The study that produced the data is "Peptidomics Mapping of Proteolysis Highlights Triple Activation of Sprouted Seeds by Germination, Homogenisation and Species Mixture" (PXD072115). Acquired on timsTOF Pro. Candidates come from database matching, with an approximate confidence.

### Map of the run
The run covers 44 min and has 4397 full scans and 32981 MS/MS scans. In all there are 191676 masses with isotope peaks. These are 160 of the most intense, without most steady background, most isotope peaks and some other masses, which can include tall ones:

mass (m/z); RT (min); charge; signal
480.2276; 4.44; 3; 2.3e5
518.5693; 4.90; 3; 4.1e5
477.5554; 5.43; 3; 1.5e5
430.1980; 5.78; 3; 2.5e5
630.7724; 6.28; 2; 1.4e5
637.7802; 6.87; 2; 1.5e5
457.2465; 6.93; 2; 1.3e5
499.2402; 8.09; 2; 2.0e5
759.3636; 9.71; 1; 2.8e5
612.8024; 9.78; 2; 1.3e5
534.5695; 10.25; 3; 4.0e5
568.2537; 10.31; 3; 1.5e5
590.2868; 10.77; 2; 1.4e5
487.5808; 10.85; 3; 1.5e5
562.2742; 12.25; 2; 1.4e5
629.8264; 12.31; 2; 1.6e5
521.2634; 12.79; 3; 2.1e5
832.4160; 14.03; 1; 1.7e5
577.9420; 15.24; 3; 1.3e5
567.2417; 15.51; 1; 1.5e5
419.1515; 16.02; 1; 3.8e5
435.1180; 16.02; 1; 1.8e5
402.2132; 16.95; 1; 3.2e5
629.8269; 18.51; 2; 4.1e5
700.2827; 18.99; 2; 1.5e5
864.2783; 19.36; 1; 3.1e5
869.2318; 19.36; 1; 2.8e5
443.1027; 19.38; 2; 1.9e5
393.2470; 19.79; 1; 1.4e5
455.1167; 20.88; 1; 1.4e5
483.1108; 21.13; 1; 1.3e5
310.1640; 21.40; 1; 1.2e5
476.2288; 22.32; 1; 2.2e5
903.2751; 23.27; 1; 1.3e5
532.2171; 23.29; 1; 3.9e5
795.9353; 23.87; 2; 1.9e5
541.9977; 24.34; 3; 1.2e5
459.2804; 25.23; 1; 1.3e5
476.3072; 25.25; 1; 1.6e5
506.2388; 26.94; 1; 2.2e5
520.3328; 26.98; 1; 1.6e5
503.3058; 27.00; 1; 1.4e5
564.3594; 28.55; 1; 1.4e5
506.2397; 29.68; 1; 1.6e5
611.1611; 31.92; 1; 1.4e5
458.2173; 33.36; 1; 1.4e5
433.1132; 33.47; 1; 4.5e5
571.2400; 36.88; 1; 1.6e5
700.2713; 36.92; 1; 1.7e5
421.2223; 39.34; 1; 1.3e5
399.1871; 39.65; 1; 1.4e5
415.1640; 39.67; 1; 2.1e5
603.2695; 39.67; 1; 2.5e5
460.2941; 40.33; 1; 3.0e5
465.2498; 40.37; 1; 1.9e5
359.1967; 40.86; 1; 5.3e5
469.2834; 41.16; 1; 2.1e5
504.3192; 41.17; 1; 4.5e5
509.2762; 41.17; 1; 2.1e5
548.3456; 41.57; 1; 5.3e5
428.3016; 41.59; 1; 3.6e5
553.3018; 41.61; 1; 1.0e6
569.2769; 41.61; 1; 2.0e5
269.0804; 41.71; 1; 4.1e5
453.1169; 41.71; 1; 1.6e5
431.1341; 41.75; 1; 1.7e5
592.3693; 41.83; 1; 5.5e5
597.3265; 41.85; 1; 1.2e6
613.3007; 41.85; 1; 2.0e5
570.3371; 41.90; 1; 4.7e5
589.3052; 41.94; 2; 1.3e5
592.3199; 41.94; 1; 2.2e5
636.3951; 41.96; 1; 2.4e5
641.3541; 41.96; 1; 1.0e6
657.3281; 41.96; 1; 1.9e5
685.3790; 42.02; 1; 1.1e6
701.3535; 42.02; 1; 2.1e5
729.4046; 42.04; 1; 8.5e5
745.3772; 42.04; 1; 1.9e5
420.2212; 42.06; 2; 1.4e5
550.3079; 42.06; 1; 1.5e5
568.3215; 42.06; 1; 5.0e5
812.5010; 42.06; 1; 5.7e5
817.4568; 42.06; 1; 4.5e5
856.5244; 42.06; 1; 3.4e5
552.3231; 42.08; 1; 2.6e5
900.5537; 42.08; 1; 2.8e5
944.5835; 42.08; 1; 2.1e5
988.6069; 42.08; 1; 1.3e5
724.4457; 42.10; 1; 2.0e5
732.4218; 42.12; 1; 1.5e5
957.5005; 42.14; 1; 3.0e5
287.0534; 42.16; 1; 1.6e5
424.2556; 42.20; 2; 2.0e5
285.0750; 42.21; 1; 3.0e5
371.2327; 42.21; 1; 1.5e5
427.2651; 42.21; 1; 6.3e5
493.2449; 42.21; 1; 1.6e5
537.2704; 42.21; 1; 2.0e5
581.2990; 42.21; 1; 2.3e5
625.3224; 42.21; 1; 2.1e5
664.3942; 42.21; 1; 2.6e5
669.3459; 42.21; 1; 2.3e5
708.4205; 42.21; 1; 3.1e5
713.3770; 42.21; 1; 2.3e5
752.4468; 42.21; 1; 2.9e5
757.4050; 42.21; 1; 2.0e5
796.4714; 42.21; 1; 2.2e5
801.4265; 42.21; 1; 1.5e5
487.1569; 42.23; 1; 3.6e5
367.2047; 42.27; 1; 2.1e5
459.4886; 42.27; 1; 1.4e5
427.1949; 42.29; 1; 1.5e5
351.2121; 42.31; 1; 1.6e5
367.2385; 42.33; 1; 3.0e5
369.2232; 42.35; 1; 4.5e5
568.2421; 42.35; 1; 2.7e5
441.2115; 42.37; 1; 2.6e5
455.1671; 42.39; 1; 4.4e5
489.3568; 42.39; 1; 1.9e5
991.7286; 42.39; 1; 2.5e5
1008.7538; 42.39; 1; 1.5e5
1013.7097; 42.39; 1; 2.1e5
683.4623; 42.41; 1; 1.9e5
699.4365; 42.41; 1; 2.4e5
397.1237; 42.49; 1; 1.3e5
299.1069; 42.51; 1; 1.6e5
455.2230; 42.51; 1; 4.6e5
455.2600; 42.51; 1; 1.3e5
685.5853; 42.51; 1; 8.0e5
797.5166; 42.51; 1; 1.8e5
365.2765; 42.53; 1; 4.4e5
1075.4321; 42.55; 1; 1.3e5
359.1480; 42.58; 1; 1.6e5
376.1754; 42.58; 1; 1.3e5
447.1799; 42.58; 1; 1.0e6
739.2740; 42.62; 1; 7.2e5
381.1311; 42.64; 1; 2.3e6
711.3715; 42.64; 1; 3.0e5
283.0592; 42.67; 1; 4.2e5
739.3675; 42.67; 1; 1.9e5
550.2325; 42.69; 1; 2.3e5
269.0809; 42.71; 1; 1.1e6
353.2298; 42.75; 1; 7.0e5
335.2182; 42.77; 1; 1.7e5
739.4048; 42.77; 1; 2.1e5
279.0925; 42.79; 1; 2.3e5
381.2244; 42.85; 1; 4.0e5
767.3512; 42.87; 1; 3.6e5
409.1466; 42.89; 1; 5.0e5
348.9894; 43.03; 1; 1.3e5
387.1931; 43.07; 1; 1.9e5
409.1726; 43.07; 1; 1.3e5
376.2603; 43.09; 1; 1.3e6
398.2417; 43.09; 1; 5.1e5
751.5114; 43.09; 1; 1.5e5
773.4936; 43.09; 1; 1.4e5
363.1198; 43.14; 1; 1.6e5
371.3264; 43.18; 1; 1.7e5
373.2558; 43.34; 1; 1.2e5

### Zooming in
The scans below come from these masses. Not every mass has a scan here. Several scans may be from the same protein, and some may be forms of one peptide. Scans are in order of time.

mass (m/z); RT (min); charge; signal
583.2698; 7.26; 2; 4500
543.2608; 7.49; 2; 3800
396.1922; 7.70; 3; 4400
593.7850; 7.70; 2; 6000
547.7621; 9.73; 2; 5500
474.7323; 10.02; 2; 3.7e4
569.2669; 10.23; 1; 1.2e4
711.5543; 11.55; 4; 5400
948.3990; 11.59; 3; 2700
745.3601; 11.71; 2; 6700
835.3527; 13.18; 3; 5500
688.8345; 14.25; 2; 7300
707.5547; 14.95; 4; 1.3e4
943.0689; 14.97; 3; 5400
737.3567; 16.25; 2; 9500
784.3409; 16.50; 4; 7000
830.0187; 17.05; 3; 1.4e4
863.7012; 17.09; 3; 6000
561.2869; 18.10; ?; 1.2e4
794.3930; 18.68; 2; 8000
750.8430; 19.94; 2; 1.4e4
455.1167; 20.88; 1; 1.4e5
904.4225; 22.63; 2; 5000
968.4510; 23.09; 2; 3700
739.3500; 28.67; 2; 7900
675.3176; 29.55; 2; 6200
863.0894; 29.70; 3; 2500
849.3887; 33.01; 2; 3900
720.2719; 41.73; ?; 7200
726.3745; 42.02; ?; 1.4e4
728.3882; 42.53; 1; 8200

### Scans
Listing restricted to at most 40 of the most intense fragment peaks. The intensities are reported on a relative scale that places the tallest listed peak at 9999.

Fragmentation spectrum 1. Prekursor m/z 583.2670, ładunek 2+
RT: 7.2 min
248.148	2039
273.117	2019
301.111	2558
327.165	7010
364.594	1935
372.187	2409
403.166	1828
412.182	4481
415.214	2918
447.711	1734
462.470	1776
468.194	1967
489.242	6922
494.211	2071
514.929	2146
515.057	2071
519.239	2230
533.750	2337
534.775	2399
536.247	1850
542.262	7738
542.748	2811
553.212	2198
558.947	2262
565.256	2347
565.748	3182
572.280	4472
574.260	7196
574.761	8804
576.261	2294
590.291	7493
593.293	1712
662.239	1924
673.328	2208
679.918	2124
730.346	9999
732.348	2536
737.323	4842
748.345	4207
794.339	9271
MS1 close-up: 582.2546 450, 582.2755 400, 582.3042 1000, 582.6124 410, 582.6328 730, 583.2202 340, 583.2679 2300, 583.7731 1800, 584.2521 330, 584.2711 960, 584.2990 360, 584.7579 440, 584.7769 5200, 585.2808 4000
Plausible peptides:
1. QSGVGM[Oxidation]TGEAGR, probability 99%
Source protein: Dehydrin DHN3 (DHN, A0A1S2Z0P8)
What each peak is: y8-CH4SO = 730.346 | y8 = 794.339 | precursor-NH3(2+) = 574.761 | y6 = 590.291 | precursor-H2O(2+) = 574.260 | y5 = 489.242 | y7 = 737.323 | b5-NH3 = 412.182 | y6-H2O = 572.280 | b4 = 372.187 | y11(2+) = 519.239 | y7-CH4SO = 673.328 | b3 = 273.117

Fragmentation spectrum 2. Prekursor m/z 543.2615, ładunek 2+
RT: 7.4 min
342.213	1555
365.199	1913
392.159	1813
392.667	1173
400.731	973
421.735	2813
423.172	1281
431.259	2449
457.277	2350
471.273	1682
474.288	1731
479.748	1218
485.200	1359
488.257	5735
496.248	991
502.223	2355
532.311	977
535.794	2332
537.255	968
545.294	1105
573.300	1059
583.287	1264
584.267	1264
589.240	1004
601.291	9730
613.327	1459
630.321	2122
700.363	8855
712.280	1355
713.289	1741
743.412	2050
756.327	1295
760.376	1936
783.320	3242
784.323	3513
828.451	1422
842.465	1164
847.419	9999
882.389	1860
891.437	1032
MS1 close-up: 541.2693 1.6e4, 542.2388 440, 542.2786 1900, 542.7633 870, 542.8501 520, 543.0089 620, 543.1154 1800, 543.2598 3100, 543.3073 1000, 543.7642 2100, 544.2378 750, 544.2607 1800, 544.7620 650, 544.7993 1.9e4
Plausible peptides:
1. HGGGGGMTGAVGK, probability 99%
Source protein: a variant or close relative of Dehydrin DHN3 (DHN, A0A1S2Z0P8)
What each peak is: b10 = 783.320 | y5 = 431.259 | y9-NH3 = 760.376 | b11 = 882.389 | b10(2+) = 392.159 | b9 = 712.280 | b6 = 423.172 | y11 = 891.437 | y6 = 532.311

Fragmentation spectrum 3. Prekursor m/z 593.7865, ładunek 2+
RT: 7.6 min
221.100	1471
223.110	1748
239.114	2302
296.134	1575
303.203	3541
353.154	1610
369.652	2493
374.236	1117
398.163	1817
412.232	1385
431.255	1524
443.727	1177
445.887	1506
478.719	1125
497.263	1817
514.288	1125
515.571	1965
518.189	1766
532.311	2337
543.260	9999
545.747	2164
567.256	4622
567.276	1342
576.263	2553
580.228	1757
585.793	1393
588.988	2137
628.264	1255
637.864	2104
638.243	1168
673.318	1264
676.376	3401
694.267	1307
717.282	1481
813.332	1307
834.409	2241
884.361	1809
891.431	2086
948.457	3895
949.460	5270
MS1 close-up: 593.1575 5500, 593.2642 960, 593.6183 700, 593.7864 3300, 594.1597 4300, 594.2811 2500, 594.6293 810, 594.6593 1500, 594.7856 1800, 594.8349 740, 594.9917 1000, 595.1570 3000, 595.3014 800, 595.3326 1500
Against scan 2, this peptide measures about 101.05 Da heavier. Shared peaks include scan 2's y5, y6 and y11. Shifted by that mass: scan 2's b9 to 813.332 (b10 here), b10 to 884.361 (b11 here).
Plausible peptides:
1. THGGGGGMTGAVGK, probability 99%
Source protein: a variant or close relative of Dehydrin DHN3 (DHN, A0A1S2Z0P8)
What each peak is: y13(2+) = 543.260 | y12 = 948.457 | y3 = 303.203 | b9-H2O(2+) = 369.652 | y6 = 532.311 | b2 = 239.114 | y10 = 834.409 | y11 = 891.431 | b10-H2O(2+) = 398.163 | b11 = 884.361 | b4 = 353.154 | b3 = 296.134 | y5 = 431.255 | b2-H2O = 221.100 | b10 = 813.332 | y6-H2O = 514.288 | y4 = 374.236

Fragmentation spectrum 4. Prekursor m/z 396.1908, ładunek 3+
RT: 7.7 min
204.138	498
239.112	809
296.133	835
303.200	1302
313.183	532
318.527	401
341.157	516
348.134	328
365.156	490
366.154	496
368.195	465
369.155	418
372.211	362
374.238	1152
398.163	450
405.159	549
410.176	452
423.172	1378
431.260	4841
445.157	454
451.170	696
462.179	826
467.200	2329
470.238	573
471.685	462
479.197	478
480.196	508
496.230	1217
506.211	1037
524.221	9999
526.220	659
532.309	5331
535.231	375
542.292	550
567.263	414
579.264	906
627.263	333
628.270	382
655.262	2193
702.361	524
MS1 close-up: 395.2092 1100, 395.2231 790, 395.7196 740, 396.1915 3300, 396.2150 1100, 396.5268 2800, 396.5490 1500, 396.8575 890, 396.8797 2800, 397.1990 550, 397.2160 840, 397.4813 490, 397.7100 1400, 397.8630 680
The same neutral mass as scan 3, at another charge and at about the same time. The peaks in common include scan 3's b2, b3, y3, y4, y5 and y6.
Plausible peptides:
1. THGGGGGMTGAVGK, probability 99%
Source protein: a variant or close relative of Dehydrin DHN3 (DHN, A0A1S2Z0P8)
What each peak is: b7 = 524.221 | y6 = 532.309 | y5 = 431.260 | b6 = 467.200 | b8 = 655.262 | y3 = 303.200 | y4 = 374.238 | b7-H2O = 506.211 | b3 = 296.133 | b2 = 239.112 | y8-H2O = 702.361 | y2 = 204.138 | b5 = 410.176 | b10-H2O(2+) = 398.163 | a8 = 627.263

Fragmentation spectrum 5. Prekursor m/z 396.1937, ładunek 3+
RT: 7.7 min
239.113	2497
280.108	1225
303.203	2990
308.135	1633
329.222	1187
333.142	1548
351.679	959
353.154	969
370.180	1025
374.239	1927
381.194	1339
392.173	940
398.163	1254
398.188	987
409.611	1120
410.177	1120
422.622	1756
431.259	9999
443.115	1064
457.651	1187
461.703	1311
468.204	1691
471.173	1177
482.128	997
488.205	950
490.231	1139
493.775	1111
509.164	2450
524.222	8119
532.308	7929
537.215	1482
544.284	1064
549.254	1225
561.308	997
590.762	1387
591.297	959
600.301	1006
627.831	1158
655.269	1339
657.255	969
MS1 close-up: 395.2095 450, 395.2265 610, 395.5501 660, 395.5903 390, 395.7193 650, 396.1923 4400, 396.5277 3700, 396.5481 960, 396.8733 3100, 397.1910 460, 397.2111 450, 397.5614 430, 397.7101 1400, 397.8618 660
The same neutral mass as scan 3, in a different charge state and at about the same time. The peaks in common include that scan's b2, b4, y3, y4, y5 and y6.
Plausible peptides:
1. THGGGGGMTGAVGK, probability 99%
Source protein: a variant or close relative of Dehydrin DHN3 (DHN, A0A1S2Z0P8)
What each peak is: y5 = 431.259 | b7 = 524.222 | y6 = 532.308 | y3 = 303.203 | b2 = 239.113 | y4 = 374.239 | b8 = 655.269 | b10-H2O(2+) = 398.163 | b5 = 410.177 | b4 = 353.154 | y8-H2O(2+) = 351.679 | b5-H2O = 392.173

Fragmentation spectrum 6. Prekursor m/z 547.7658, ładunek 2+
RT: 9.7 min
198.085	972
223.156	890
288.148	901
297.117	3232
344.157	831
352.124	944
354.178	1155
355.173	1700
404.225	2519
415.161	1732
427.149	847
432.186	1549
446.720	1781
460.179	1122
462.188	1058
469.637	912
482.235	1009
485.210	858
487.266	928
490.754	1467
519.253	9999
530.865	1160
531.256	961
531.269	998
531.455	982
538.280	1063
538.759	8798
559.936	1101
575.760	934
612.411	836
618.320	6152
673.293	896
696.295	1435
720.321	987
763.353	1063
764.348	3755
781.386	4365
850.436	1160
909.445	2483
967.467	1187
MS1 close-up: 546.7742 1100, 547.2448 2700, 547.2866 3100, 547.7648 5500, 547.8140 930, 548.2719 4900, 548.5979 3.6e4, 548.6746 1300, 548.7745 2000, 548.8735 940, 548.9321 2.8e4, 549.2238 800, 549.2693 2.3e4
Plausible peptides:
1. QGQYVDQTR, probability 99%
Source protein: Dehydrin DHN3 (DHN, A0A1S2Z0P8)
What each peak is: y4 = 519.253 | precursor-H2O(2+) = 538.759 | y5 = 618.320 | y6 = 781.386 | b3-NH3 = 297.117 | y3 = 404.225 | y7 = 909.445 | b4-NH3 = 460.179 | b6-H2O = 673.293

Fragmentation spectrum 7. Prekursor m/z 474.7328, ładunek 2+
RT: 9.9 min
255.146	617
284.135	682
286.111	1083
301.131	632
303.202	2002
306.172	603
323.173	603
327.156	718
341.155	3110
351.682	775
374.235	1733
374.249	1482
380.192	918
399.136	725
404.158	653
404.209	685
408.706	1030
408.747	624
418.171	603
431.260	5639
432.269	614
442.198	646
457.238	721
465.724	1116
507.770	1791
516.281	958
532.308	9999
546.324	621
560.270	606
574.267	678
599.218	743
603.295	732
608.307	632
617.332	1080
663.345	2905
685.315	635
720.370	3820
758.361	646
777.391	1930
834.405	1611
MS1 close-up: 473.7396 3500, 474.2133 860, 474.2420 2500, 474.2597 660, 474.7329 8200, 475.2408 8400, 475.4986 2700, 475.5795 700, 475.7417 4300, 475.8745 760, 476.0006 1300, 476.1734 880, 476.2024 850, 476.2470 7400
Relative to scan 2, the neutral mass is about 137.06 Da lighter. The peaks in common include that scan's y5 and y6. Shifted by that mass: that scan's b6 to 286.111 (b5 here).
Plausible peptides:
1. GGGGGMTGAVGK, probability 99%
Source protein: a variant or close relative of Dehydrin DHN3 (DHN, A0A1S2Z0P8)
What each peak is: y6 = 532.308 | y5 = 431.260 | y8 = 720.370 | y7 = 663.345 | y3 = 303.202 | y9 = 777.391 | y4 = 374.235 | y10 = 834.405 | precursor-H2O(2+) = 465.724 | b5 = 286.111 | y10-H2O(2+) = 408.706 | y9-H2O(2+) = 380.192 | y8-H2O(2+) = 351.682 | y7-H2O(2+) = 323.173

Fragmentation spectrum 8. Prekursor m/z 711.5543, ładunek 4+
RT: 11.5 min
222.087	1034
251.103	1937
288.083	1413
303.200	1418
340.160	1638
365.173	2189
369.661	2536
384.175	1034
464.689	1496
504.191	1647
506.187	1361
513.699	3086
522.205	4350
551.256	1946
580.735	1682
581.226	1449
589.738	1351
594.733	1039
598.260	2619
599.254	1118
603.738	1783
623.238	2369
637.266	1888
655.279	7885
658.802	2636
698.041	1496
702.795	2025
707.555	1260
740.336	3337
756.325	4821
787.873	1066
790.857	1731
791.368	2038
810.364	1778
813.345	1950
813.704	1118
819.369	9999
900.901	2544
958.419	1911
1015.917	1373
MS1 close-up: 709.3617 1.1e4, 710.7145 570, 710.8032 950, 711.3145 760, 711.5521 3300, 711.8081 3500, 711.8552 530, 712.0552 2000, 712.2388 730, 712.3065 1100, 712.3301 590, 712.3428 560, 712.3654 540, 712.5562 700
Plausible peptides:
1. THTGSGGGTGDDYGTYNTHGGGGGM[Oxidation]TGAVGK, probability 90%
Source protein: a variant or close relative of Dehydrin DHN3 (DHN, A0A1S2Z0P8)
What each peak is: y18(2+) = 819.369 | b8 = 655.279 | b9 = 756.325 | b12(2+) = 522.205 | y16(2+) = 740.336 | y15(2+) = 658.802 | b7 = 598.260 | y19(2+) = 900.901 | b9-H2O(2+) = 369.661 | b14-H2O(2+) = 623.238 | b10 = 813.345 | y13(2+) = 551.256 | y20(2+) = 958.419 | b8-H2O = 637.266 | b13(2+) = 603.738 | y18-H2O(2+) = 810.364 | y17(2+) = 790.857 | b3 = 340.160 | b11(2+) = 464.689 | y3 = 303.200 | int. GDD = 288.083 | y21(2+) = 1015.917 | b13-H2O(2+) = 594.733

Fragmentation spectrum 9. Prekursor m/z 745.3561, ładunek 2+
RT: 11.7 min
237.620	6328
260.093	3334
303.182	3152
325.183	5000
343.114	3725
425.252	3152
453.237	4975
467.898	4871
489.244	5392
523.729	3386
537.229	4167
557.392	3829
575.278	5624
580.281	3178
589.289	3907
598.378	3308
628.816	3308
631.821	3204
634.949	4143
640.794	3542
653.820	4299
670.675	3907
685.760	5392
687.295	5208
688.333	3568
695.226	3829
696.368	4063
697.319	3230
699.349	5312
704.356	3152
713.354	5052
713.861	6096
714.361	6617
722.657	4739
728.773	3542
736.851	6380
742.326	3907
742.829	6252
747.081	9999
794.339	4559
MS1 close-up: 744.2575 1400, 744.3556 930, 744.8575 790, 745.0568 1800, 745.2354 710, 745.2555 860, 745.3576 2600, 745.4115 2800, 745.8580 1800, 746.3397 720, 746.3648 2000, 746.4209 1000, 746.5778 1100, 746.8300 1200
Compared with scan 1, the neutral mass is about 324.18 Da heavier. Recurring here: scan 1's y5 and y8. Shifted by that mass: that scan's b4 to 696.368 (b7 here).
Plausible peptides:
1. PINQSGVGM[Oxidation]TGEAGR, probability 50%
Source protein: Dehydrin DHN3 (DHN, A0A1S2Z0P8), if the peptide is right
What each peak is: precursor-CH4SO(2+) 2nd isotope = 714.361 | precursor-NH3(2+) = 736.851 | precursor-CH4SO(2+) isotope = 713.861 | y5 = 489.244 | precursor-CH4SO(2+) = 713.354 | b3 = 325.183 | b4 = 453.237 | y8 = 794.339 | b7 = 696.368 | b6-NH3 = 580.281 | y3 = 303.182 | a4 = 425.252

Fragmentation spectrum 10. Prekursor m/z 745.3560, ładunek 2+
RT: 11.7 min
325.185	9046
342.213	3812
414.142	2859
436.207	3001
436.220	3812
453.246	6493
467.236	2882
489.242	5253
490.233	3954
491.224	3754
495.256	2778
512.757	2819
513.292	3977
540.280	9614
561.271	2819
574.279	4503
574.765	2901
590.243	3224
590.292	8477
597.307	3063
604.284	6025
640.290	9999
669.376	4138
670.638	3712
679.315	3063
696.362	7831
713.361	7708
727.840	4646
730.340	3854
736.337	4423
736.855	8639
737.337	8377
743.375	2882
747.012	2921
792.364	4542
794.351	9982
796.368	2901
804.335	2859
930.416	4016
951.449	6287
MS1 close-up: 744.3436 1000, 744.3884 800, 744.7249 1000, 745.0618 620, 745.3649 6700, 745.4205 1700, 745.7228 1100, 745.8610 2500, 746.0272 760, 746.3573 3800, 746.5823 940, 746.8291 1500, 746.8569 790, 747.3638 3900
Relative to scan 1, the neutral mass is about 324.18 Da heavier. The peaks in common include that scan's y5, y6, y7 and y8. Moved by the same mass: scan 1's b3 to 597.307 (b6 here), b4 to 696.362 (b7 here).
Plausible peptides:
1. PINQSGVGM[Oxidation]TGEAGR, probability 99%
Source protein: Dehydrin DHN3 (DHN, A0A1S2Z0P8)
What each peak is: y13(2+) = 640.290 | y8 = 794.351 | b5 = 540.280 | b3 = 325.185 | precursor-NH3(2+) = 736.855 | y6 = 590.292 | y7 = 737.337 | b7 = 696.362 | precursor-CH4SO(2+) = 713.361 | b4 = 453.246 | y5 = 489.242 | b4-NH3 = 436.220 | b6 = 597.307

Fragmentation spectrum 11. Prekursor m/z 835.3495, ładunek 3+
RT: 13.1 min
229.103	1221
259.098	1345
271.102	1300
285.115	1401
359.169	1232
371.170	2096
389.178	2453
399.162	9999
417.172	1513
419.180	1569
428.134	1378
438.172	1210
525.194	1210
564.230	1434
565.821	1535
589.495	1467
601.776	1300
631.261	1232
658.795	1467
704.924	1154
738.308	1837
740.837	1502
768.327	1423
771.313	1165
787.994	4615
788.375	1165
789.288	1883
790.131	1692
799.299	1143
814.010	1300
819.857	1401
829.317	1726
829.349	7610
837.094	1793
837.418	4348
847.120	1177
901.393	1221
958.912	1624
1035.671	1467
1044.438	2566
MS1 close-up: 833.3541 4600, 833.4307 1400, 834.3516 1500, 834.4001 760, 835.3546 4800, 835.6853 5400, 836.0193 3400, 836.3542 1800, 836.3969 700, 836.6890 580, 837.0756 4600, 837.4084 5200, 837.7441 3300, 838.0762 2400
Relative to scan 8, the neutral mass is about 339.16 Da lighter. The peaks in common include scan 8's y15(2+). Shifted by that mass: scan 8's b7 to 259.098 (b4 here), b9 to 417.172 (b6 here).
Plausible peptides:
1. GSGGGTGDDYGTYNTHGGGGGM[Oxidation]TGAVGK, probability 60%
Source protein: a variant or close relative of Dehydrin DHN3 (DHN, A0A1S2Z0P8), if the peptide is right
What each peak is: b6-H2O = 399.162 | precursor-H2O(3+) = 829.349 | y22(2+) = 1044.438 | b6 = 417.172 | y15(2+) = 658.795 | b4 = 259.098 | y14(2+) = 601.776 | precursor-CH4SO(3+) = 814.010 | b17(2+) = 799.299

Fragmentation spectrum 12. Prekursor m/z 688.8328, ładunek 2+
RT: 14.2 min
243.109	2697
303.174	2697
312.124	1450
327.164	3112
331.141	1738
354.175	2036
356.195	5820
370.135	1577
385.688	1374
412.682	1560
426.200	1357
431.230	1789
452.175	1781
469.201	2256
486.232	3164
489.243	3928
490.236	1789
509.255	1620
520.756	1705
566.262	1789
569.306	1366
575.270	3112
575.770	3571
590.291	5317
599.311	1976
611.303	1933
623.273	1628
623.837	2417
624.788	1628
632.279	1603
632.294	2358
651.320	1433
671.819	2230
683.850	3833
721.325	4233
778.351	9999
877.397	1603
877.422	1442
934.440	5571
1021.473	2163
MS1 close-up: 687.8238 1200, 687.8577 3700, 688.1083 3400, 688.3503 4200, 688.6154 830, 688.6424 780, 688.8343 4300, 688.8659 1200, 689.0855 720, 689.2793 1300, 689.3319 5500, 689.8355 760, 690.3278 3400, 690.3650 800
Plausible peptides:
1. INQSGVGMTGEAGR, probability 99%
Source protein: Dehydrin DHN3 (DHN, A0A1S2Z0P8)
What each peak is: y8 = 778.351 | b3 = 356.195 | y10 = 934.440 | y6 = 590.291 | y7 = 721.325 | y5 = 489.243 | y12(2+) isotope = 575.770 | y12(2+) = 575.270 | int. NQ = 243.109 | y3 = 303.174 | y13(2+) = 632.294 | y11 = 1021.473 | b6 = 599.311 | y12-H2O(2+) = 566.262 | y9 = 877.422 | b4-NH3 = 426.200

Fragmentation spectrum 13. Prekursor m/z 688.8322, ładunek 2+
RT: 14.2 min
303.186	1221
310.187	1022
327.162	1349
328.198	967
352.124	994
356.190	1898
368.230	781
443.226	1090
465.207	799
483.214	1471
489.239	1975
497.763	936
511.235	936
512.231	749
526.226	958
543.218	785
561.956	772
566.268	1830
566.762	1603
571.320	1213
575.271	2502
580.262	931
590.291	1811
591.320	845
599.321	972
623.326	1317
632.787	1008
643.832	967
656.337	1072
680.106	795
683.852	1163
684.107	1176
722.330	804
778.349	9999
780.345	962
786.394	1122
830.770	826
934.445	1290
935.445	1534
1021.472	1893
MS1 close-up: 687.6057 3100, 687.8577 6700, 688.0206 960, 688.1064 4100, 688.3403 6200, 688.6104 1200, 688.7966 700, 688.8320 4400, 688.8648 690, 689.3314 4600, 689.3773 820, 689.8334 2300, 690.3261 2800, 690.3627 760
The same precursor as scan 12 and at about the same time. Shared peaks include scan 12's b3, b6, y5, y6, y8, y10, y11 and y12(2+).
Plausible peptides:
1. INQSGVGMTGEAGR, probability 99%
Source protein: Dehydrin DHN3 (DHN, A0A1S2Z0P8)
What each peak is: y8 = 778.349 | y12(2+) = 575.271 | y5 = 489.239 | b3 = 356.190 | y11 = 1021.472 | y12-H2O(2+) = 566.268 | y6 = 590.291 | y12-NH3(2+) = 566.762 | y10 isotope = 935.445 | b5-NH3 = 483.214 | y10 = 934.445 | a6 = 571.320 | b4 = 443.226 | b7 = 656.337 | b6 = 599.321 | a3 = 328.198 | y11(2+) = 511.235

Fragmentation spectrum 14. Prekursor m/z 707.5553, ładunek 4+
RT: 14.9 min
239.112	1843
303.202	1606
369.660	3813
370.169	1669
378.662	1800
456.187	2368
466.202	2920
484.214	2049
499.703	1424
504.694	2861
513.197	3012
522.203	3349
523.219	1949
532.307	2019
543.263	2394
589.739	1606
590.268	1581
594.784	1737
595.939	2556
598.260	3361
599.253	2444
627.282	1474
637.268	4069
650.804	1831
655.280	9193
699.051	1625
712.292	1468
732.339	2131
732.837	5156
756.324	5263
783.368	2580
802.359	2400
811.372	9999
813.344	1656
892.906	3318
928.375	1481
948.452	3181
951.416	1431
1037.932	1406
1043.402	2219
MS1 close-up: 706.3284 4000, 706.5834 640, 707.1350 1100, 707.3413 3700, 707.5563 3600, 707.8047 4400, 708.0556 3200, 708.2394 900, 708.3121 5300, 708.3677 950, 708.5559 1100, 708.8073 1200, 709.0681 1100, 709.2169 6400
Against scan 8, the neutral mass is about 16.00 Da lighter. Shared peaks include scan 8's b7, b8, b9, b10, b12(2+) and y3. Moved by the same mass, divided by the ion's charge: scan 8's y13(2+) to 543.263, y15(2+) to 650.804, y16(2+) to 732.339, y18(2+) to 811.372, y19(2+) to 892.906.
Plausible peptides:
1. THTGSGGGTGDDYGTYNTHGGGGGMTGAVGK, probability 99%
Source protein: a variant or close relative of Dehydrin DHN3 (DHN, A0A1S2Z0P8)
What each peak is: y18(2+) = 811.372 | b8 = 655.280 | b9 = 756.324 | b8-H2O = 637.268 | b9-H2O(2+) = 369.660 | b7 = 598.260 | b12(2+) = 522.203 | y19(2+) = 892.906 | y12 = 948.452 | b12-H2O(2+) = 513.197 | b5-H2O = 466.202 | y18-H2O(2+) = 802.359 | y13(2+) = 543.263 | b12 = 1043.402 | y16(2+) = 732.339 | b5 = 484.214 | y6 = 532.307 | b6-H2O = 523.219 | b2 = 239.112 | y15(2+) = 650.804 | b9(2+) = 378.662 | b10 = 813.344 | y3 = 303.202 | b11 = 928.375 | a8 = 627.282

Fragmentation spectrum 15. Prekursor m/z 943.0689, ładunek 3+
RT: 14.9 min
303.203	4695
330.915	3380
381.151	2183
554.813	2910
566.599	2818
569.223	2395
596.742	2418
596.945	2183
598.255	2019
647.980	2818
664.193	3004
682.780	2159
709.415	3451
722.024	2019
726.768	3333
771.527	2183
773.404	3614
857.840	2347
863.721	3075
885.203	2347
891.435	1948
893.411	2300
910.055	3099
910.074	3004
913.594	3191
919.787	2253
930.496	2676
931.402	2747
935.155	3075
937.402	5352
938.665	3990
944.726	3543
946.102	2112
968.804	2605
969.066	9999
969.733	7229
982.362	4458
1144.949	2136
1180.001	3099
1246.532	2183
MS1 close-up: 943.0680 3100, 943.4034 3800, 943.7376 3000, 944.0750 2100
Plausible peptides:
1. THTGSGGGTGDDYGTYNTHGGGGGMTGAVGK, probability 50%
Source protein: a variant or close relative of Dehydrin DHN3 (DHN, A0A1S2Z0P8), if the peptide is right
What each peak is: precursor-NH3(3+) = 937.402 | y3 = 303.203 | b15(2+) = 682.780 | b7 = 598.255 | y11 = 891.435

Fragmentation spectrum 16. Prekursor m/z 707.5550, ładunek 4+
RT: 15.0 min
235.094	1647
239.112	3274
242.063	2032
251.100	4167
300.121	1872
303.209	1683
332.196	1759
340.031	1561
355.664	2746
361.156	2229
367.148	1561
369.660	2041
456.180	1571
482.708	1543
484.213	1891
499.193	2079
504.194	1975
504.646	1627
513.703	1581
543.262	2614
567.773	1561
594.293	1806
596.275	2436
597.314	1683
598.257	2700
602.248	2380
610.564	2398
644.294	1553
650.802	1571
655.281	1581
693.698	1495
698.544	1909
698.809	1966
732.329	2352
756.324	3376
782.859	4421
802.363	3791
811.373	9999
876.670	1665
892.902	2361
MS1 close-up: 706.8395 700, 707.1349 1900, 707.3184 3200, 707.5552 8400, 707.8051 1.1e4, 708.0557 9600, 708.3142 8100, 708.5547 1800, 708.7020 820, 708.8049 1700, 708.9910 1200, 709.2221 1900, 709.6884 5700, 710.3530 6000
Same precursor as scan 14 and at about the same time. Shared peaks include scan 14's b7, b8, b9, y13(2+), y15(2+), y16(2+), y18(2+) and y19(2+).
Plausible peptides:
1. THTGSGGGTGDDYGTYNTHGGGGGMTGAVGK, probability 90%
Source protein: a variant or close relative of Dehydrin DHN3 (DHN, A0A1S2Z0P8)
What each peak is: y18(2+) = 811.373 | y17(2+) = 782.859 | y18-H2O(2+) = 802.363 | b9 = 756.324 | b2 = 239.112 | b7 = 598.257 | y13(2+) = 543.262 | y19(2+) = 892.902 | y16(2+) = 732.329 | int. MTGA = 361.156 | b9-H2O(2+) = 369.660 | b5 = 484.213 | b8 = 655.281 | y15(2+) = 650.802

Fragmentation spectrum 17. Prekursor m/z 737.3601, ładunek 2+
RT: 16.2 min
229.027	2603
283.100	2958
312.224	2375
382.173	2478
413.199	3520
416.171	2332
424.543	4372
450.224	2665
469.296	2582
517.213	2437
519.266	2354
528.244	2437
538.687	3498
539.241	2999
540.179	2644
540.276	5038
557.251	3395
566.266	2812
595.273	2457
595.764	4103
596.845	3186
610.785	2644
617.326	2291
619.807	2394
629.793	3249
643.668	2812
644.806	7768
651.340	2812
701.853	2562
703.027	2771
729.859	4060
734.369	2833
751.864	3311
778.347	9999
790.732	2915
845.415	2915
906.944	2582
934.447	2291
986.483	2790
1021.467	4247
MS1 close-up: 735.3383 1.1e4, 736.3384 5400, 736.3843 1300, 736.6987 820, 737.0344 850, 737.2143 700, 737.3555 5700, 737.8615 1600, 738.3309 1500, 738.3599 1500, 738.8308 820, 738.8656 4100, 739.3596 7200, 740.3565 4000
Relative to scan 12, this peptide measures about 97.05 Da heavier. The peaks in common include that scan's y8, y10 and y11.
Plausible peptides:
1. PINQSGVGMTGEAGR, probability 60%
Source protein: Dehydrin DHN3 (DHN, A0A1S2Z0P8), if the peptide is right
What each peak is: y8 = 778.347 | b5 = 540.276 | y11 = 1021.467 | y12-H2O(2+) = 566.266 | y10 = 934.447

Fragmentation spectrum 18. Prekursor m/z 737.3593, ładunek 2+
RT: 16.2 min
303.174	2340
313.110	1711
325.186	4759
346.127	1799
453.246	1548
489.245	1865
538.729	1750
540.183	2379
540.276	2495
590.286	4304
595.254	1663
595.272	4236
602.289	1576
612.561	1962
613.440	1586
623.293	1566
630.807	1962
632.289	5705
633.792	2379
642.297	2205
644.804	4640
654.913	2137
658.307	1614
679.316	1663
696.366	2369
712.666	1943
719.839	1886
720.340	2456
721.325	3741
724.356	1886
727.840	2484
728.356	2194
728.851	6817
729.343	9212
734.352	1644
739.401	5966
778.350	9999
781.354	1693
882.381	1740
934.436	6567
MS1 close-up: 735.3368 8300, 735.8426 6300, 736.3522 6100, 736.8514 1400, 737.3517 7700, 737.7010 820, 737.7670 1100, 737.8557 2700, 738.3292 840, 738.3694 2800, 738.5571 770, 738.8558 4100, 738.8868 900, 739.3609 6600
Compared with scan 10, this peptide measures about 15.99 Da lighter. Recurring here: that scan's b3, b4, b5, b7, y5 and y6. Shifted by that mass, divided by the ion's charge: that scan's y8 to 778.350, y13(2+) to 632.289.
Plausible peptides:
1. PINQSGVGMTGEAGR, probability 99%
Source protein: Dehydrin DHN3 (DHN, A0A1S2Z0P8)
What each peak is: y8 = 778.350 | precursor-NH3(2+) = 728.851 | y10 = 934.436 | y13(2+) = 632.289 | b3 = 325.186 | y6 = 590.286 | y7 = 721.325 | b5 = 540.276 | b7 = 696.366 | y3 = 303.174 | precursor-H2O(2+) = 728.356 | y5 = 489.245 | y13-H2O(2+) = 623.293 | b4 = 453.246

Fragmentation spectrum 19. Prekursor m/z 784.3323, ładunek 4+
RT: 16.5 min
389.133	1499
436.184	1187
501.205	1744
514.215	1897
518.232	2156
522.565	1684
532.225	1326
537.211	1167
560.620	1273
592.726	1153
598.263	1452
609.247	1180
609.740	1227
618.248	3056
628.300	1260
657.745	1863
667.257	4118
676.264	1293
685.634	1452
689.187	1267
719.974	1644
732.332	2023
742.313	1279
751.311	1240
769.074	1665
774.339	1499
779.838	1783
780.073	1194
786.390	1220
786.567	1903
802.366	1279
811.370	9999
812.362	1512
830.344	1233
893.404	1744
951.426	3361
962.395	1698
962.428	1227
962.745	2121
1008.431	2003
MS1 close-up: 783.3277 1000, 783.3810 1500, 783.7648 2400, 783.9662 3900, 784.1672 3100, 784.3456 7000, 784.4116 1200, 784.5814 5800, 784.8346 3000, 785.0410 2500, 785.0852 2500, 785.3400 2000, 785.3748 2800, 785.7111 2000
Compared with scan 14, the neutral mass is about 307.11 Da heavier. Shared peaks include scan 14's y16(2+) and y18(2+). Moved by the same mass, divided by the ion's charge: scan 14's b8 to 962.395 (b11 here), b9(2+) to 532.225 (b12(2+) here).
Plausible peptides:
1. SYGTHTGSGGGTGDDYGTYNTHGGGGGMTGAVGK, probability 60%
Source protein: a variant or close relative of Dehydrin DHN3 (DHN, A0A1S2Z0P8), if the peptide is right
What each peak is: y18(2+) = 811.370 | b14(2+) = 618.248 | y16(2+) = 732.332 | precursor-H2O(4+) = 779.838 | b11 = 962.395 | y17-NH3(2+) = 774.339 | b12(2+) = 532.225 | y18-H2O(2+) = 802.366 | b9-H2O = 830.344 | precursor-NH3(4+) = 780.073 | int. GTYN = 436.184 | b14-H2O(2+) = 609.247

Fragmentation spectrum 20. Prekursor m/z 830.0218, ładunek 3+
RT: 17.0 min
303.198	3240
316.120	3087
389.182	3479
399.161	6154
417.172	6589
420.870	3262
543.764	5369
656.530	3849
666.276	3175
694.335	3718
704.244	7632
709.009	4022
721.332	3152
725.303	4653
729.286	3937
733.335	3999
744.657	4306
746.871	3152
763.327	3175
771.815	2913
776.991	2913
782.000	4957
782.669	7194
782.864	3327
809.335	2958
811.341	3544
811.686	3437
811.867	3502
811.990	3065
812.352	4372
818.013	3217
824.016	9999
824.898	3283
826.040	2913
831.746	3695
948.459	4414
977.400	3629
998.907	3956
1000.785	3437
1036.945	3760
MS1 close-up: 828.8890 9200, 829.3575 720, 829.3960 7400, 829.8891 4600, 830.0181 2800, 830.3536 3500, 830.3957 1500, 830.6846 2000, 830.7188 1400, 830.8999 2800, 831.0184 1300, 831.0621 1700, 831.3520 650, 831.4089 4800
Against scan 14, the neutral mass is about 339.15 Da lighter. Recurring here: that scan's y3 and y12. Shifted by that mass: that scan's b9 to 417.172 (b6 here), b12 to 704.244 (b9 here).
Plausible peptides:
1. GSGGGTGDDYGTYNTHGGGGGMTGAVGK, probability 60%
Source protein: a variant or close relative of Dehydrin DHN3 (DHN, A0A1S2Z0P8), if the peptide is right
What each peak is: precursor-H2O(3+) = 824.016 | b9 = 704.244 | b6 = 417.172 | b6-H2O = 399.161 | y26(3+) = 782.000 | y12 = 948.459 | y21-H2O(2+) = 998.907 | y17(2+) = 782.864 | y3 = 303.198 | b5 = 316.120

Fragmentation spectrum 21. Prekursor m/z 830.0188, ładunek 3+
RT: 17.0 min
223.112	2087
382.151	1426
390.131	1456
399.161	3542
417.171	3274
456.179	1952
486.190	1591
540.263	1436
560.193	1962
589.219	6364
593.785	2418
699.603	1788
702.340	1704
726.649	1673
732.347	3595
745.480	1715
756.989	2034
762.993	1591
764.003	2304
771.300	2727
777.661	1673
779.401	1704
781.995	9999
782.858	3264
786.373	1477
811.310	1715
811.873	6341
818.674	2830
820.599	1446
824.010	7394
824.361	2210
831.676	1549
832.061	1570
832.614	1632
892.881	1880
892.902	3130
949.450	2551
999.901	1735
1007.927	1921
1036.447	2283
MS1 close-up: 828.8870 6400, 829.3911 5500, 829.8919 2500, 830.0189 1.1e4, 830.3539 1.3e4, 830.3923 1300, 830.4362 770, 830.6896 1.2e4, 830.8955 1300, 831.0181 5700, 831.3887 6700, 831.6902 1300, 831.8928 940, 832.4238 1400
Relative to scan 16, the neutral mass is about 339.16 Da lighter. Recurring here: scan 16's y17(2+) and y19(2+). Shifted by that mass: scan 16's b9 to 417.171 (b6 here).
Plausible peptides:
1. GSGGGTGDDYGTYNTHGGGGGMTGAVGK, probability 90%
Source protein: a variant or close relative of Dehydrin DHN3 (DHN, A0A1S2Z0P8)
What each peak is: y26(3+) = 781.995 | precursor-H2O(3+) = 824.010 | b8 = 589.219 | b6-H2O = 399.161 | b6 = 417.171 | y17(2+) = 782.858 | y19(2+) = 892.902 | y14(2+) = 593.785 | y22(2+) = 1036.447 | b7-H2O = 456.179 | y21(2+) = 1007.927 | y25(3+) = 762.993

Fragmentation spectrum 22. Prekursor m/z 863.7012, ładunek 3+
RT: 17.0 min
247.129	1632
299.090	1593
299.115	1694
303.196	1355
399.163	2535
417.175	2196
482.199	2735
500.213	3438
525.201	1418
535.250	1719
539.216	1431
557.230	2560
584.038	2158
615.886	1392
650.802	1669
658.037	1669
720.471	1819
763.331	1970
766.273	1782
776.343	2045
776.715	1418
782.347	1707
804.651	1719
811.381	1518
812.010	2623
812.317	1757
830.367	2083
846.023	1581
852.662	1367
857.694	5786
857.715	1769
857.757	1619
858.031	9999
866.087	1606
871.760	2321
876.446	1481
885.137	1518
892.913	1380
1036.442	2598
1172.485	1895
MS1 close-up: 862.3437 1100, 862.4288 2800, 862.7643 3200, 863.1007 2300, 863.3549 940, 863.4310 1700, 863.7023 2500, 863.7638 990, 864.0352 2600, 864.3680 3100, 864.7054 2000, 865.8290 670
Relative to scan 16, the neutral mass is about 238.11 Da lighter. Recurring here: scan 16's y15(2+), y18(2+) and y19(2+). Moved by the same mass: that scan's b8 to 417.175 (b6 here).
Plausible peptides:
1. TGSGGGTGDDYGTYNTHGGGGGMTGAVGK, probability 60%
Source protein: a variant or close relative of Dehydrin DHN3 (DHN, A0A1S2Z0P8), if the peptide is right
What each peak is: precursor-NH3(3+) = 858.031 | precursor-H2O(3+) = 857.694 | b7-H2O = 500.213 | y22(2+) = 1036.442 | b8-H2O = 557.230 | b6-H2O = 399.163 | b6 = 417.175 | y26(2+) = 1172.485 | b17-H2O(2+) = 812.317 | y15(2+) = 650.802 | y18(2+) = 811.381 | y19(2+) = 892.913

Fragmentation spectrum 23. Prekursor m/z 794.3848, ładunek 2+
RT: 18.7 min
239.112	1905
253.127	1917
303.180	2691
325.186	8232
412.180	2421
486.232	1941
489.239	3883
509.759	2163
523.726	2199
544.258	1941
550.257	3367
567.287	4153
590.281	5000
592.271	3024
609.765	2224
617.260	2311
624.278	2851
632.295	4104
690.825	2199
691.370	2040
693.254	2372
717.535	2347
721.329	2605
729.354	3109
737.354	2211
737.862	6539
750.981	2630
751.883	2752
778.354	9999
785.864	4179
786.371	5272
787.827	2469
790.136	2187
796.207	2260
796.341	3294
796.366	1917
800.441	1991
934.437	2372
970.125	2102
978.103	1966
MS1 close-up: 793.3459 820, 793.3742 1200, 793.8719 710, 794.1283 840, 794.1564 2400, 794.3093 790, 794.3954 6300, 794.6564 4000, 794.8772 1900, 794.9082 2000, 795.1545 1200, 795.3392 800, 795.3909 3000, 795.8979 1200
Relative to scan 18, the neutral mass is about 114.05 Da heavier. Shared peaks include that scan's y3, y5, y6, y7, y8, y10 and y13(2+). Shifted by that mass: that scan's b4 to 567.287 (b5 here).
Plausible peptides:
1. NPINQSGVGMTGEAGR, probability 99%
Source protein: Dehydrin DHN3 (DHN, A0A1S2Z0P8)
What each peak is: y8 = 778.354 | b3 = 325.186 | precursor-NH3(2+) isotope = 786.371 | y6 = 590.281 | precursor-NH3(2+) = 785.864 | b5 = 567.287 | y13(2+) = 632.295 | y5 = 489.239 | b5-NH3 = 550.257 | y3 = 303.180 | y7 = 721.329 | y10 = 934.437 | y15(2+) = 737.354

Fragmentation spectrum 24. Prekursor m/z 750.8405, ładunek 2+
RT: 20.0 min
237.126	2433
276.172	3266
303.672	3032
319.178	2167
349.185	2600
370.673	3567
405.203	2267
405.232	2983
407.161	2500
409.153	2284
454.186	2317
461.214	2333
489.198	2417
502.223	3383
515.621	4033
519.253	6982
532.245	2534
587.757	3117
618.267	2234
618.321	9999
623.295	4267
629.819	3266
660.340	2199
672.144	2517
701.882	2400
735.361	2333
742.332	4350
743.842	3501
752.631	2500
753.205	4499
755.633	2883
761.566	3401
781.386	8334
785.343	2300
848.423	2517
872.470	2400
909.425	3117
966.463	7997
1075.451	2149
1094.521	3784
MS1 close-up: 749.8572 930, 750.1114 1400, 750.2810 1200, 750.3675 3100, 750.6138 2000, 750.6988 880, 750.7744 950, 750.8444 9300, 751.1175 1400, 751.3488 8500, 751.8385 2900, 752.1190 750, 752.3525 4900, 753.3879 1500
Against scan 6, the neutral mass is about 406.15 Da heavier. Recurring here: that scan's y4, y5 and y6.
Plausible peptides:
1. [Acetyl]-SYNQGQYVDQTR, probability 99%
Source protein: Dehydrin DHN3 (DHN, A0A1S2Z0P8)
What each peak is: y5 = 618.321 | y6 = 781.386 | y8 = 966.463 | y4 = 519.253 | precursor-NH3(2+) = 742.332 | y9 = 1094.521 | y4-NH3 = 502.223 | b3 = 407.161

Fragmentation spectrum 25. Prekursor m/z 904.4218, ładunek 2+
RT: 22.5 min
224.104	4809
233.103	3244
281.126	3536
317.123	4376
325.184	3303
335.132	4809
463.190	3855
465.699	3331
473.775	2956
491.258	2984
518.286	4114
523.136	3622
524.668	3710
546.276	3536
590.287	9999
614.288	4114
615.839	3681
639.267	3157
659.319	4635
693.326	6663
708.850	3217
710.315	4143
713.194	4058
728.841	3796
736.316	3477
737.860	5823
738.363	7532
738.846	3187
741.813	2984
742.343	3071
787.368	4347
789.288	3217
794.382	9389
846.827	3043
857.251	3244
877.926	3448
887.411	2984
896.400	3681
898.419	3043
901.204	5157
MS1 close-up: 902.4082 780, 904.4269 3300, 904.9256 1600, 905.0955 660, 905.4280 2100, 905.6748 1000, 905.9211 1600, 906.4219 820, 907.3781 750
Plausible peptides: unknown

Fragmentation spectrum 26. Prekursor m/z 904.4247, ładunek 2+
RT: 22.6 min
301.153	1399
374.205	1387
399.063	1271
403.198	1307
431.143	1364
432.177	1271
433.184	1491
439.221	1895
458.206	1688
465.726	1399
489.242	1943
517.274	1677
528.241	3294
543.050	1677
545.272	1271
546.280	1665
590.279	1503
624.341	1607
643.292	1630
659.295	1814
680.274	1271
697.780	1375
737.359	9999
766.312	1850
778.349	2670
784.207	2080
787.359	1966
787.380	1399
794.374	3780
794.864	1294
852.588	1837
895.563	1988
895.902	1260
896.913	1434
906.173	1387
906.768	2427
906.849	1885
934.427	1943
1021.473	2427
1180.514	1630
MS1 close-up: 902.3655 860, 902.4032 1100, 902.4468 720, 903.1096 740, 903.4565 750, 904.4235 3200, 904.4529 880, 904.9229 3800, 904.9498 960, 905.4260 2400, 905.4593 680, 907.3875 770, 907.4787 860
Relative to scan 23, the neutral mass is about 220.08 Da heavier. The peaks in common include that scan's y5, y6, y8, y10 and y15(2+). Shifted by that mass: scan 23's b3 to 545.272 (b5 here), b5 to 787.380 (b7 here).
Plausible peptides:
1. YGNPINQSGVGMTGEAGR, probability 99%
Source protein: Dehydrin DHN3 (DHN, A0A1S2Z0P8)
What each peak is: y15(2+) = 737.359 | y16(2+) = 794.374 | b5-NH3 = 528.241 | y8 = 778.349 | y11 = 1021.473 | y5 = 489.242 | y10 = 934.427 | y9(2+) = 439.221 | a5 = 517.274 | y6 = 590.279 | b7 = 787.380 | b5 = 545.272 | precursor-NH3(2+) = 895.902

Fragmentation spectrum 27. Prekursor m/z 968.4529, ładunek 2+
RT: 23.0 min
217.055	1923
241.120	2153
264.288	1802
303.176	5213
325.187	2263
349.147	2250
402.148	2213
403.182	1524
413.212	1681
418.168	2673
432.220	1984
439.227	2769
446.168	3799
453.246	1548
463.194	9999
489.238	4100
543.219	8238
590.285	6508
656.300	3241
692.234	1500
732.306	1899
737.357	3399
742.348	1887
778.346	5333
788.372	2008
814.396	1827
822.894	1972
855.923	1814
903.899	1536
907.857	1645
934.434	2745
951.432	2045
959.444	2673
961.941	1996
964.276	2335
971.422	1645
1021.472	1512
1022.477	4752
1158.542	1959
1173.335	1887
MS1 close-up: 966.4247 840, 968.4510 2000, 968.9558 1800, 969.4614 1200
Against scan 26, this peptide measures about 128.06 Da heavier. Recurring here: scan 26's y5, y6, y8, y10, y11 and y15(2+).
Plausible peptides:
1. QYGNPINQSGVGMTGEAGR, probability 99%
Source protein: Dehydrin DHN3 (DHN, A0A1S2Z0P8)
What each peak is: b4 = 463.194 | b5-NH3 = 543.219 | y6 = 590.285 | y8 = 778.346 | y3 = 303.176 | y5 = 489.238 | b4-NH3 = 446.168 | y15(2+) = 737.357 | b6-NH3 = 656.300 | int. NPIN = 439.227 | y10 = 934.434 | precursor-H2O(2+) = 959.444 | int. NPI = 325.187 | b3 = 349.147 | y4 = 432.220 | y17(2+) = 822.894 | b11 = 1158.542 | int. PINQ = 453.246 | y11 = 1021.472

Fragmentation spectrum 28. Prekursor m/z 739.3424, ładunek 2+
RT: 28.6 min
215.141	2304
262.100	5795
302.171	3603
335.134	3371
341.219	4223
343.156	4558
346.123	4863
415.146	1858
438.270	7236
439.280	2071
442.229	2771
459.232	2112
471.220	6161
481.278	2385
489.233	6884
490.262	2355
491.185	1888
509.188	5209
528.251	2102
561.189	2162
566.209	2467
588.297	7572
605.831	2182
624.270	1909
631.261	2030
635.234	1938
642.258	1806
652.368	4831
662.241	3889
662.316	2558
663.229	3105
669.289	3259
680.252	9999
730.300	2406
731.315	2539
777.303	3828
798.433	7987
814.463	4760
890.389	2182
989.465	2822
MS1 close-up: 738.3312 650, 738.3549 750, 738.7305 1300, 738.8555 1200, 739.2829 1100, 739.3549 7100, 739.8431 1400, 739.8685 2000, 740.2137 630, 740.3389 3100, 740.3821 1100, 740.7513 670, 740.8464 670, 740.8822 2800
Plausible peptides:
1. TDEYGNPIVQVDQ, probability 99%
Source protein: Dehydrin DHN3 (DHN, A0A1S2Z0P8)
What each peak is: b6 = 680.252 | y7 = 798.433 | y5 = 588.297 | int. PIVQ = 438.270 | y4 = 489.233 | y4-H2O = 471.220 | y2 = 262.100 | b4 = 509.188 | b3 = 346.123 | int. PIVQVD = 652.368 | int. IVQ = 341.219 | b6-H2O = 662.241 | b7 = 777.303 | int. YGN = 335.134 | b6-NH3 = 663.229 | b9 = 989.465 | int. VQVD = 442.229 | b5 = 566.209 | b8 = 890.389

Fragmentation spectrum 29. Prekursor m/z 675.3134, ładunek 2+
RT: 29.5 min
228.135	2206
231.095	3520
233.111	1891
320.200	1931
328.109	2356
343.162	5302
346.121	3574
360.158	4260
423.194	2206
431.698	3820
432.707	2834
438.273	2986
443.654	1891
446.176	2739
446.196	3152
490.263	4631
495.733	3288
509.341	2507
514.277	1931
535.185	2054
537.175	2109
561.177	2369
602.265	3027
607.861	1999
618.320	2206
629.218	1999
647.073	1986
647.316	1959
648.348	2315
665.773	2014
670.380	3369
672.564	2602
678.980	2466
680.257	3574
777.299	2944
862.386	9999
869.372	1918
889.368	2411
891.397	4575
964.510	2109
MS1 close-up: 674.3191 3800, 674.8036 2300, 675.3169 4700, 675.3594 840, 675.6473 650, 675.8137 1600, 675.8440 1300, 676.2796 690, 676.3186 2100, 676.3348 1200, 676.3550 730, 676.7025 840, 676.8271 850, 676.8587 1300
Compared with scan 28, this peptide measures about 128.06 Da lighter. Shared peaks include scan 28's b3, b6 and b7. Shifted by that mass: scan 28's y7 to 670.380 (y6 here).
Plausible peptides:
1. TDEYGNPIVQVD, probability 75%
Source protein: Dehydrin DHN3 (DHN, A0A1S2Z0P8), if the peptide is right
What each peak is: y3-H2O = 343.162 | b3 = 346.121 | b6 = 680.257 | y6 = 670.380 | b7 = 777.299 | b3-H2O = 328.109 | y2 = 233.111

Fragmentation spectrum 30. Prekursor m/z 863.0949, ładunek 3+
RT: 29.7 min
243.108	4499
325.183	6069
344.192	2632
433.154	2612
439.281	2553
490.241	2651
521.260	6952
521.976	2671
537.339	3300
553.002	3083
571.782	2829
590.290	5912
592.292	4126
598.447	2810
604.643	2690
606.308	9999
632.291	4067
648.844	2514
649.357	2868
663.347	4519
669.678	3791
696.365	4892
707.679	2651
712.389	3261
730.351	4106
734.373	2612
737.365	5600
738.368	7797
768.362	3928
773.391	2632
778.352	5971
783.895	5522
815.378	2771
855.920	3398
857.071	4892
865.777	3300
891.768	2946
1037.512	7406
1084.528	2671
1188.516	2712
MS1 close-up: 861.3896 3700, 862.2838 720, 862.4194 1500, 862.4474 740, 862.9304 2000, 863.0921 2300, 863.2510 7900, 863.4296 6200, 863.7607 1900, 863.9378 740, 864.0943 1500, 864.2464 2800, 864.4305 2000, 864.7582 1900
Against scan 27, the neutral mass is about 651.37 Da heavier. The peaks in common include that scan's y6, y8 and y15(2+).
Plausible peptides:
1. PIVQVDQYGNPINQSGVGMTGEAGR, probability 60%
Source protein: Dehydrin DHN3 (DHN, A0A1S2Z0P8), if the peptide is right
What each peak is: y8 = 778.352 | y6 = 590.290 | y15(2+) = 737.365 | y13(2+) = 632.291 | b5 = 537.339

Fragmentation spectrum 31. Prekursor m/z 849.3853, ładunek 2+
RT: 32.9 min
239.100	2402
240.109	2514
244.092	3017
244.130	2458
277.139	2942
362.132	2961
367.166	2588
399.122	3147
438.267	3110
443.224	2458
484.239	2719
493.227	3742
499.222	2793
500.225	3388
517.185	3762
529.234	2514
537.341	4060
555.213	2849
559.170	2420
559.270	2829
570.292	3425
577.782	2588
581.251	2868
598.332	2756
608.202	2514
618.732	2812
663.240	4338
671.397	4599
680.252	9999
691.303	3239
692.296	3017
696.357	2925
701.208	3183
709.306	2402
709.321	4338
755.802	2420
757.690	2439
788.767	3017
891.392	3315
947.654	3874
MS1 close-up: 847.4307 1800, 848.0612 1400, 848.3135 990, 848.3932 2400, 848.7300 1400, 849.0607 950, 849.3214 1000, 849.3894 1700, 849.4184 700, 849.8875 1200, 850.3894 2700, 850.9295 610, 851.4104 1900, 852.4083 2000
Plausible peptides:
1. TDEYGNPIVQVDQYG, probability 85%
Source protein: Dehydrin DHN3 (DHN, A0A1S2Z0P8)
What each peak is: b6 = 680.252 | y6 = 709.321 | int. PIVQV = 537.341 | y6-H2O = 691.303 | y6-NH3 = 692.296 | y5 = 581.251 | y3 = 367.166 | y2 = 239.100

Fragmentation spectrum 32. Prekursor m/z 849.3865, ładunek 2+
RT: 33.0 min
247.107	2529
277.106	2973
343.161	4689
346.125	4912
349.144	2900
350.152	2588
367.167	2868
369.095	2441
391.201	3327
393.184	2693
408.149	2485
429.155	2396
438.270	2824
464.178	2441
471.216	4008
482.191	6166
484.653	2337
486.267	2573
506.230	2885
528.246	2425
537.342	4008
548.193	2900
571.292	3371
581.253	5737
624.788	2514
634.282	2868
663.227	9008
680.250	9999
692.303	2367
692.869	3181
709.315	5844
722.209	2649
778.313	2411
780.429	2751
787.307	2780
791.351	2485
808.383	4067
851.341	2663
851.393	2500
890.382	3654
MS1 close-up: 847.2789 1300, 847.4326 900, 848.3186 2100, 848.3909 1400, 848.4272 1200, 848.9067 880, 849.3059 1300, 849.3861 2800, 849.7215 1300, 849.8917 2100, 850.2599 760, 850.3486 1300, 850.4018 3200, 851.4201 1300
The same precursor as scan 31 and at about the same time. The peaks in common include that scan's b6, y3, y5 and y6.
Plausible peptides:
1. TDEYGNPIVQVDQYG, probability 99%
Source protein: Dehydrin DHN3 (DHN, A0A1S2Z0P8)
What each peak is: b6 = 680.250 | b6-NH3 = 663.227 | y4 = 482.191 | y6 = 709.315 | y5 = 581.253 | b3 = 346.125 | int. QVD = 343.161 | y7 = 808.383 | int. QVDQ = 471.216 | int. PIVQV = 537.342 | b8 = 890.382 | b5-H2O = 548.193 | y3 = 367.167 | int. PIVQ = 438.270 | y7-NH3 = 791.351 | y4-H2O = 464.178

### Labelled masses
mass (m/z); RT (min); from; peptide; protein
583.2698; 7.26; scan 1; QSGVGM[Oxidation]TGEAGR; DHN
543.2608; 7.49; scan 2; HGGGGGMTGAVGK; a variant or close relative of DHN
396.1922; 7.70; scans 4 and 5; THGGGGGMTGAVGK; a variant or close relative of DHN
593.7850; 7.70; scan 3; THGGGGGMTGAVGK; a variant or close relative of DHN
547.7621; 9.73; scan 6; QGQYVDQTR; DHN
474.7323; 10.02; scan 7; GGGGGMTGAVGK; a variant or close relative of DHN
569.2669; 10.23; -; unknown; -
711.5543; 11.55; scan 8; THTGSGGGTGDDYGTYNTHGGGGGM[Oxidation]TGAVGK; a variant or close relative of DHN
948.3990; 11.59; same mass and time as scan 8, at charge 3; THTGSGGGTGDDYGTYNTHGGGGGM[Oxidation]TGAVGK; a variant or close relative of DHN
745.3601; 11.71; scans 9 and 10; PINQSGVGM[Oxidation]TGEAGR; DHN
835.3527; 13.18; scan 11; GSGGGTGDDYGTYNTHGGGGGM[Oxidation]TGAVGK (uncertain); a variant or close relative of DHN, if the peptide is right
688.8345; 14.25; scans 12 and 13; INQSGVGMTGEAGR; DHN
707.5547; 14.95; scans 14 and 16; THTGSGGGTGDDYGTYNTHGGGGGMTGAVGK; a variant or close relative of DHN
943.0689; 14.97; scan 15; THTGSGGGTGDDYGTYNTHGGGGGMTGAVGK (uncertain); a variant or close relative of DHN, if the peptide is right
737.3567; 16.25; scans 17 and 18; PINQSGVGMTGEAGR; DHN
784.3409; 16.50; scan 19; SYGTHTGSGGGTGDDYGTYNTHGGGGGMTGAVGK (uncertain); a variant or close relative of DHN, if the peptide is right
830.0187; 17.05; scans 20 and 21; GSGGGTGDDYGTYNTHGGGGGMTGAVGK; a variant or close relative of DHN
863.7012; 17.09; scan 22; TGSGGGTGDDYGTYNTHGGGGGMTGAVGK (uncertain); a variant or close relative of DHN, if the peptide is right
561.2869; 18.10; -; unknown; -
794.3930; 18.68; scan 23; NPINQSGVGMTGEAGR; DHN
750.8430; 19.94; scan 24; [Acetyl]-SYNQGQYVDQTR; DHN
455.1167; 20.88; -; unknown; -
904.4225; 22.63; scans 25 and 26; YGNPINQSGVGMTGEAGR; DHN
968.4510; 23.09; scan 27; QYGNPINQSGVGMTGEAGR; DHN
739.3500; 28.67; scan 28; TDEYGNPIVQVDQ; DHN
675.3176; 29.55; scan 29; TDEYGNPIVQVD (uncertain); DHN, if the peptide is right
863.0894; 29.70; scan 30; PIVQVDQYGNPINQSGVGMTGEAGR (uncertain); DHN, if the peptide is right
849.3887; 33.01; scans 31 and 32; TDEYGNPIVQVDQYG; DHN
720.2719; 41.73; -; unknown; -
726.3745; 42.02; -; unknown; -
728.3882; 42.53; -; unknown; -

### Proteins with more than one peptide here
- Scans 1, 2, 3, 4, 5, 6, 7, 8, 10, 12, 13, 14, 16, 18, 21, 23, 24, 26, 27, 28, 31 and 32: 15 peptides of Dehydrin DHN3 (DHN, A0A1S2Z0P8) or of its close relatives. Scans 9, 11, 15, 17, 19, 20, 22, 29 and 30 may belong here too.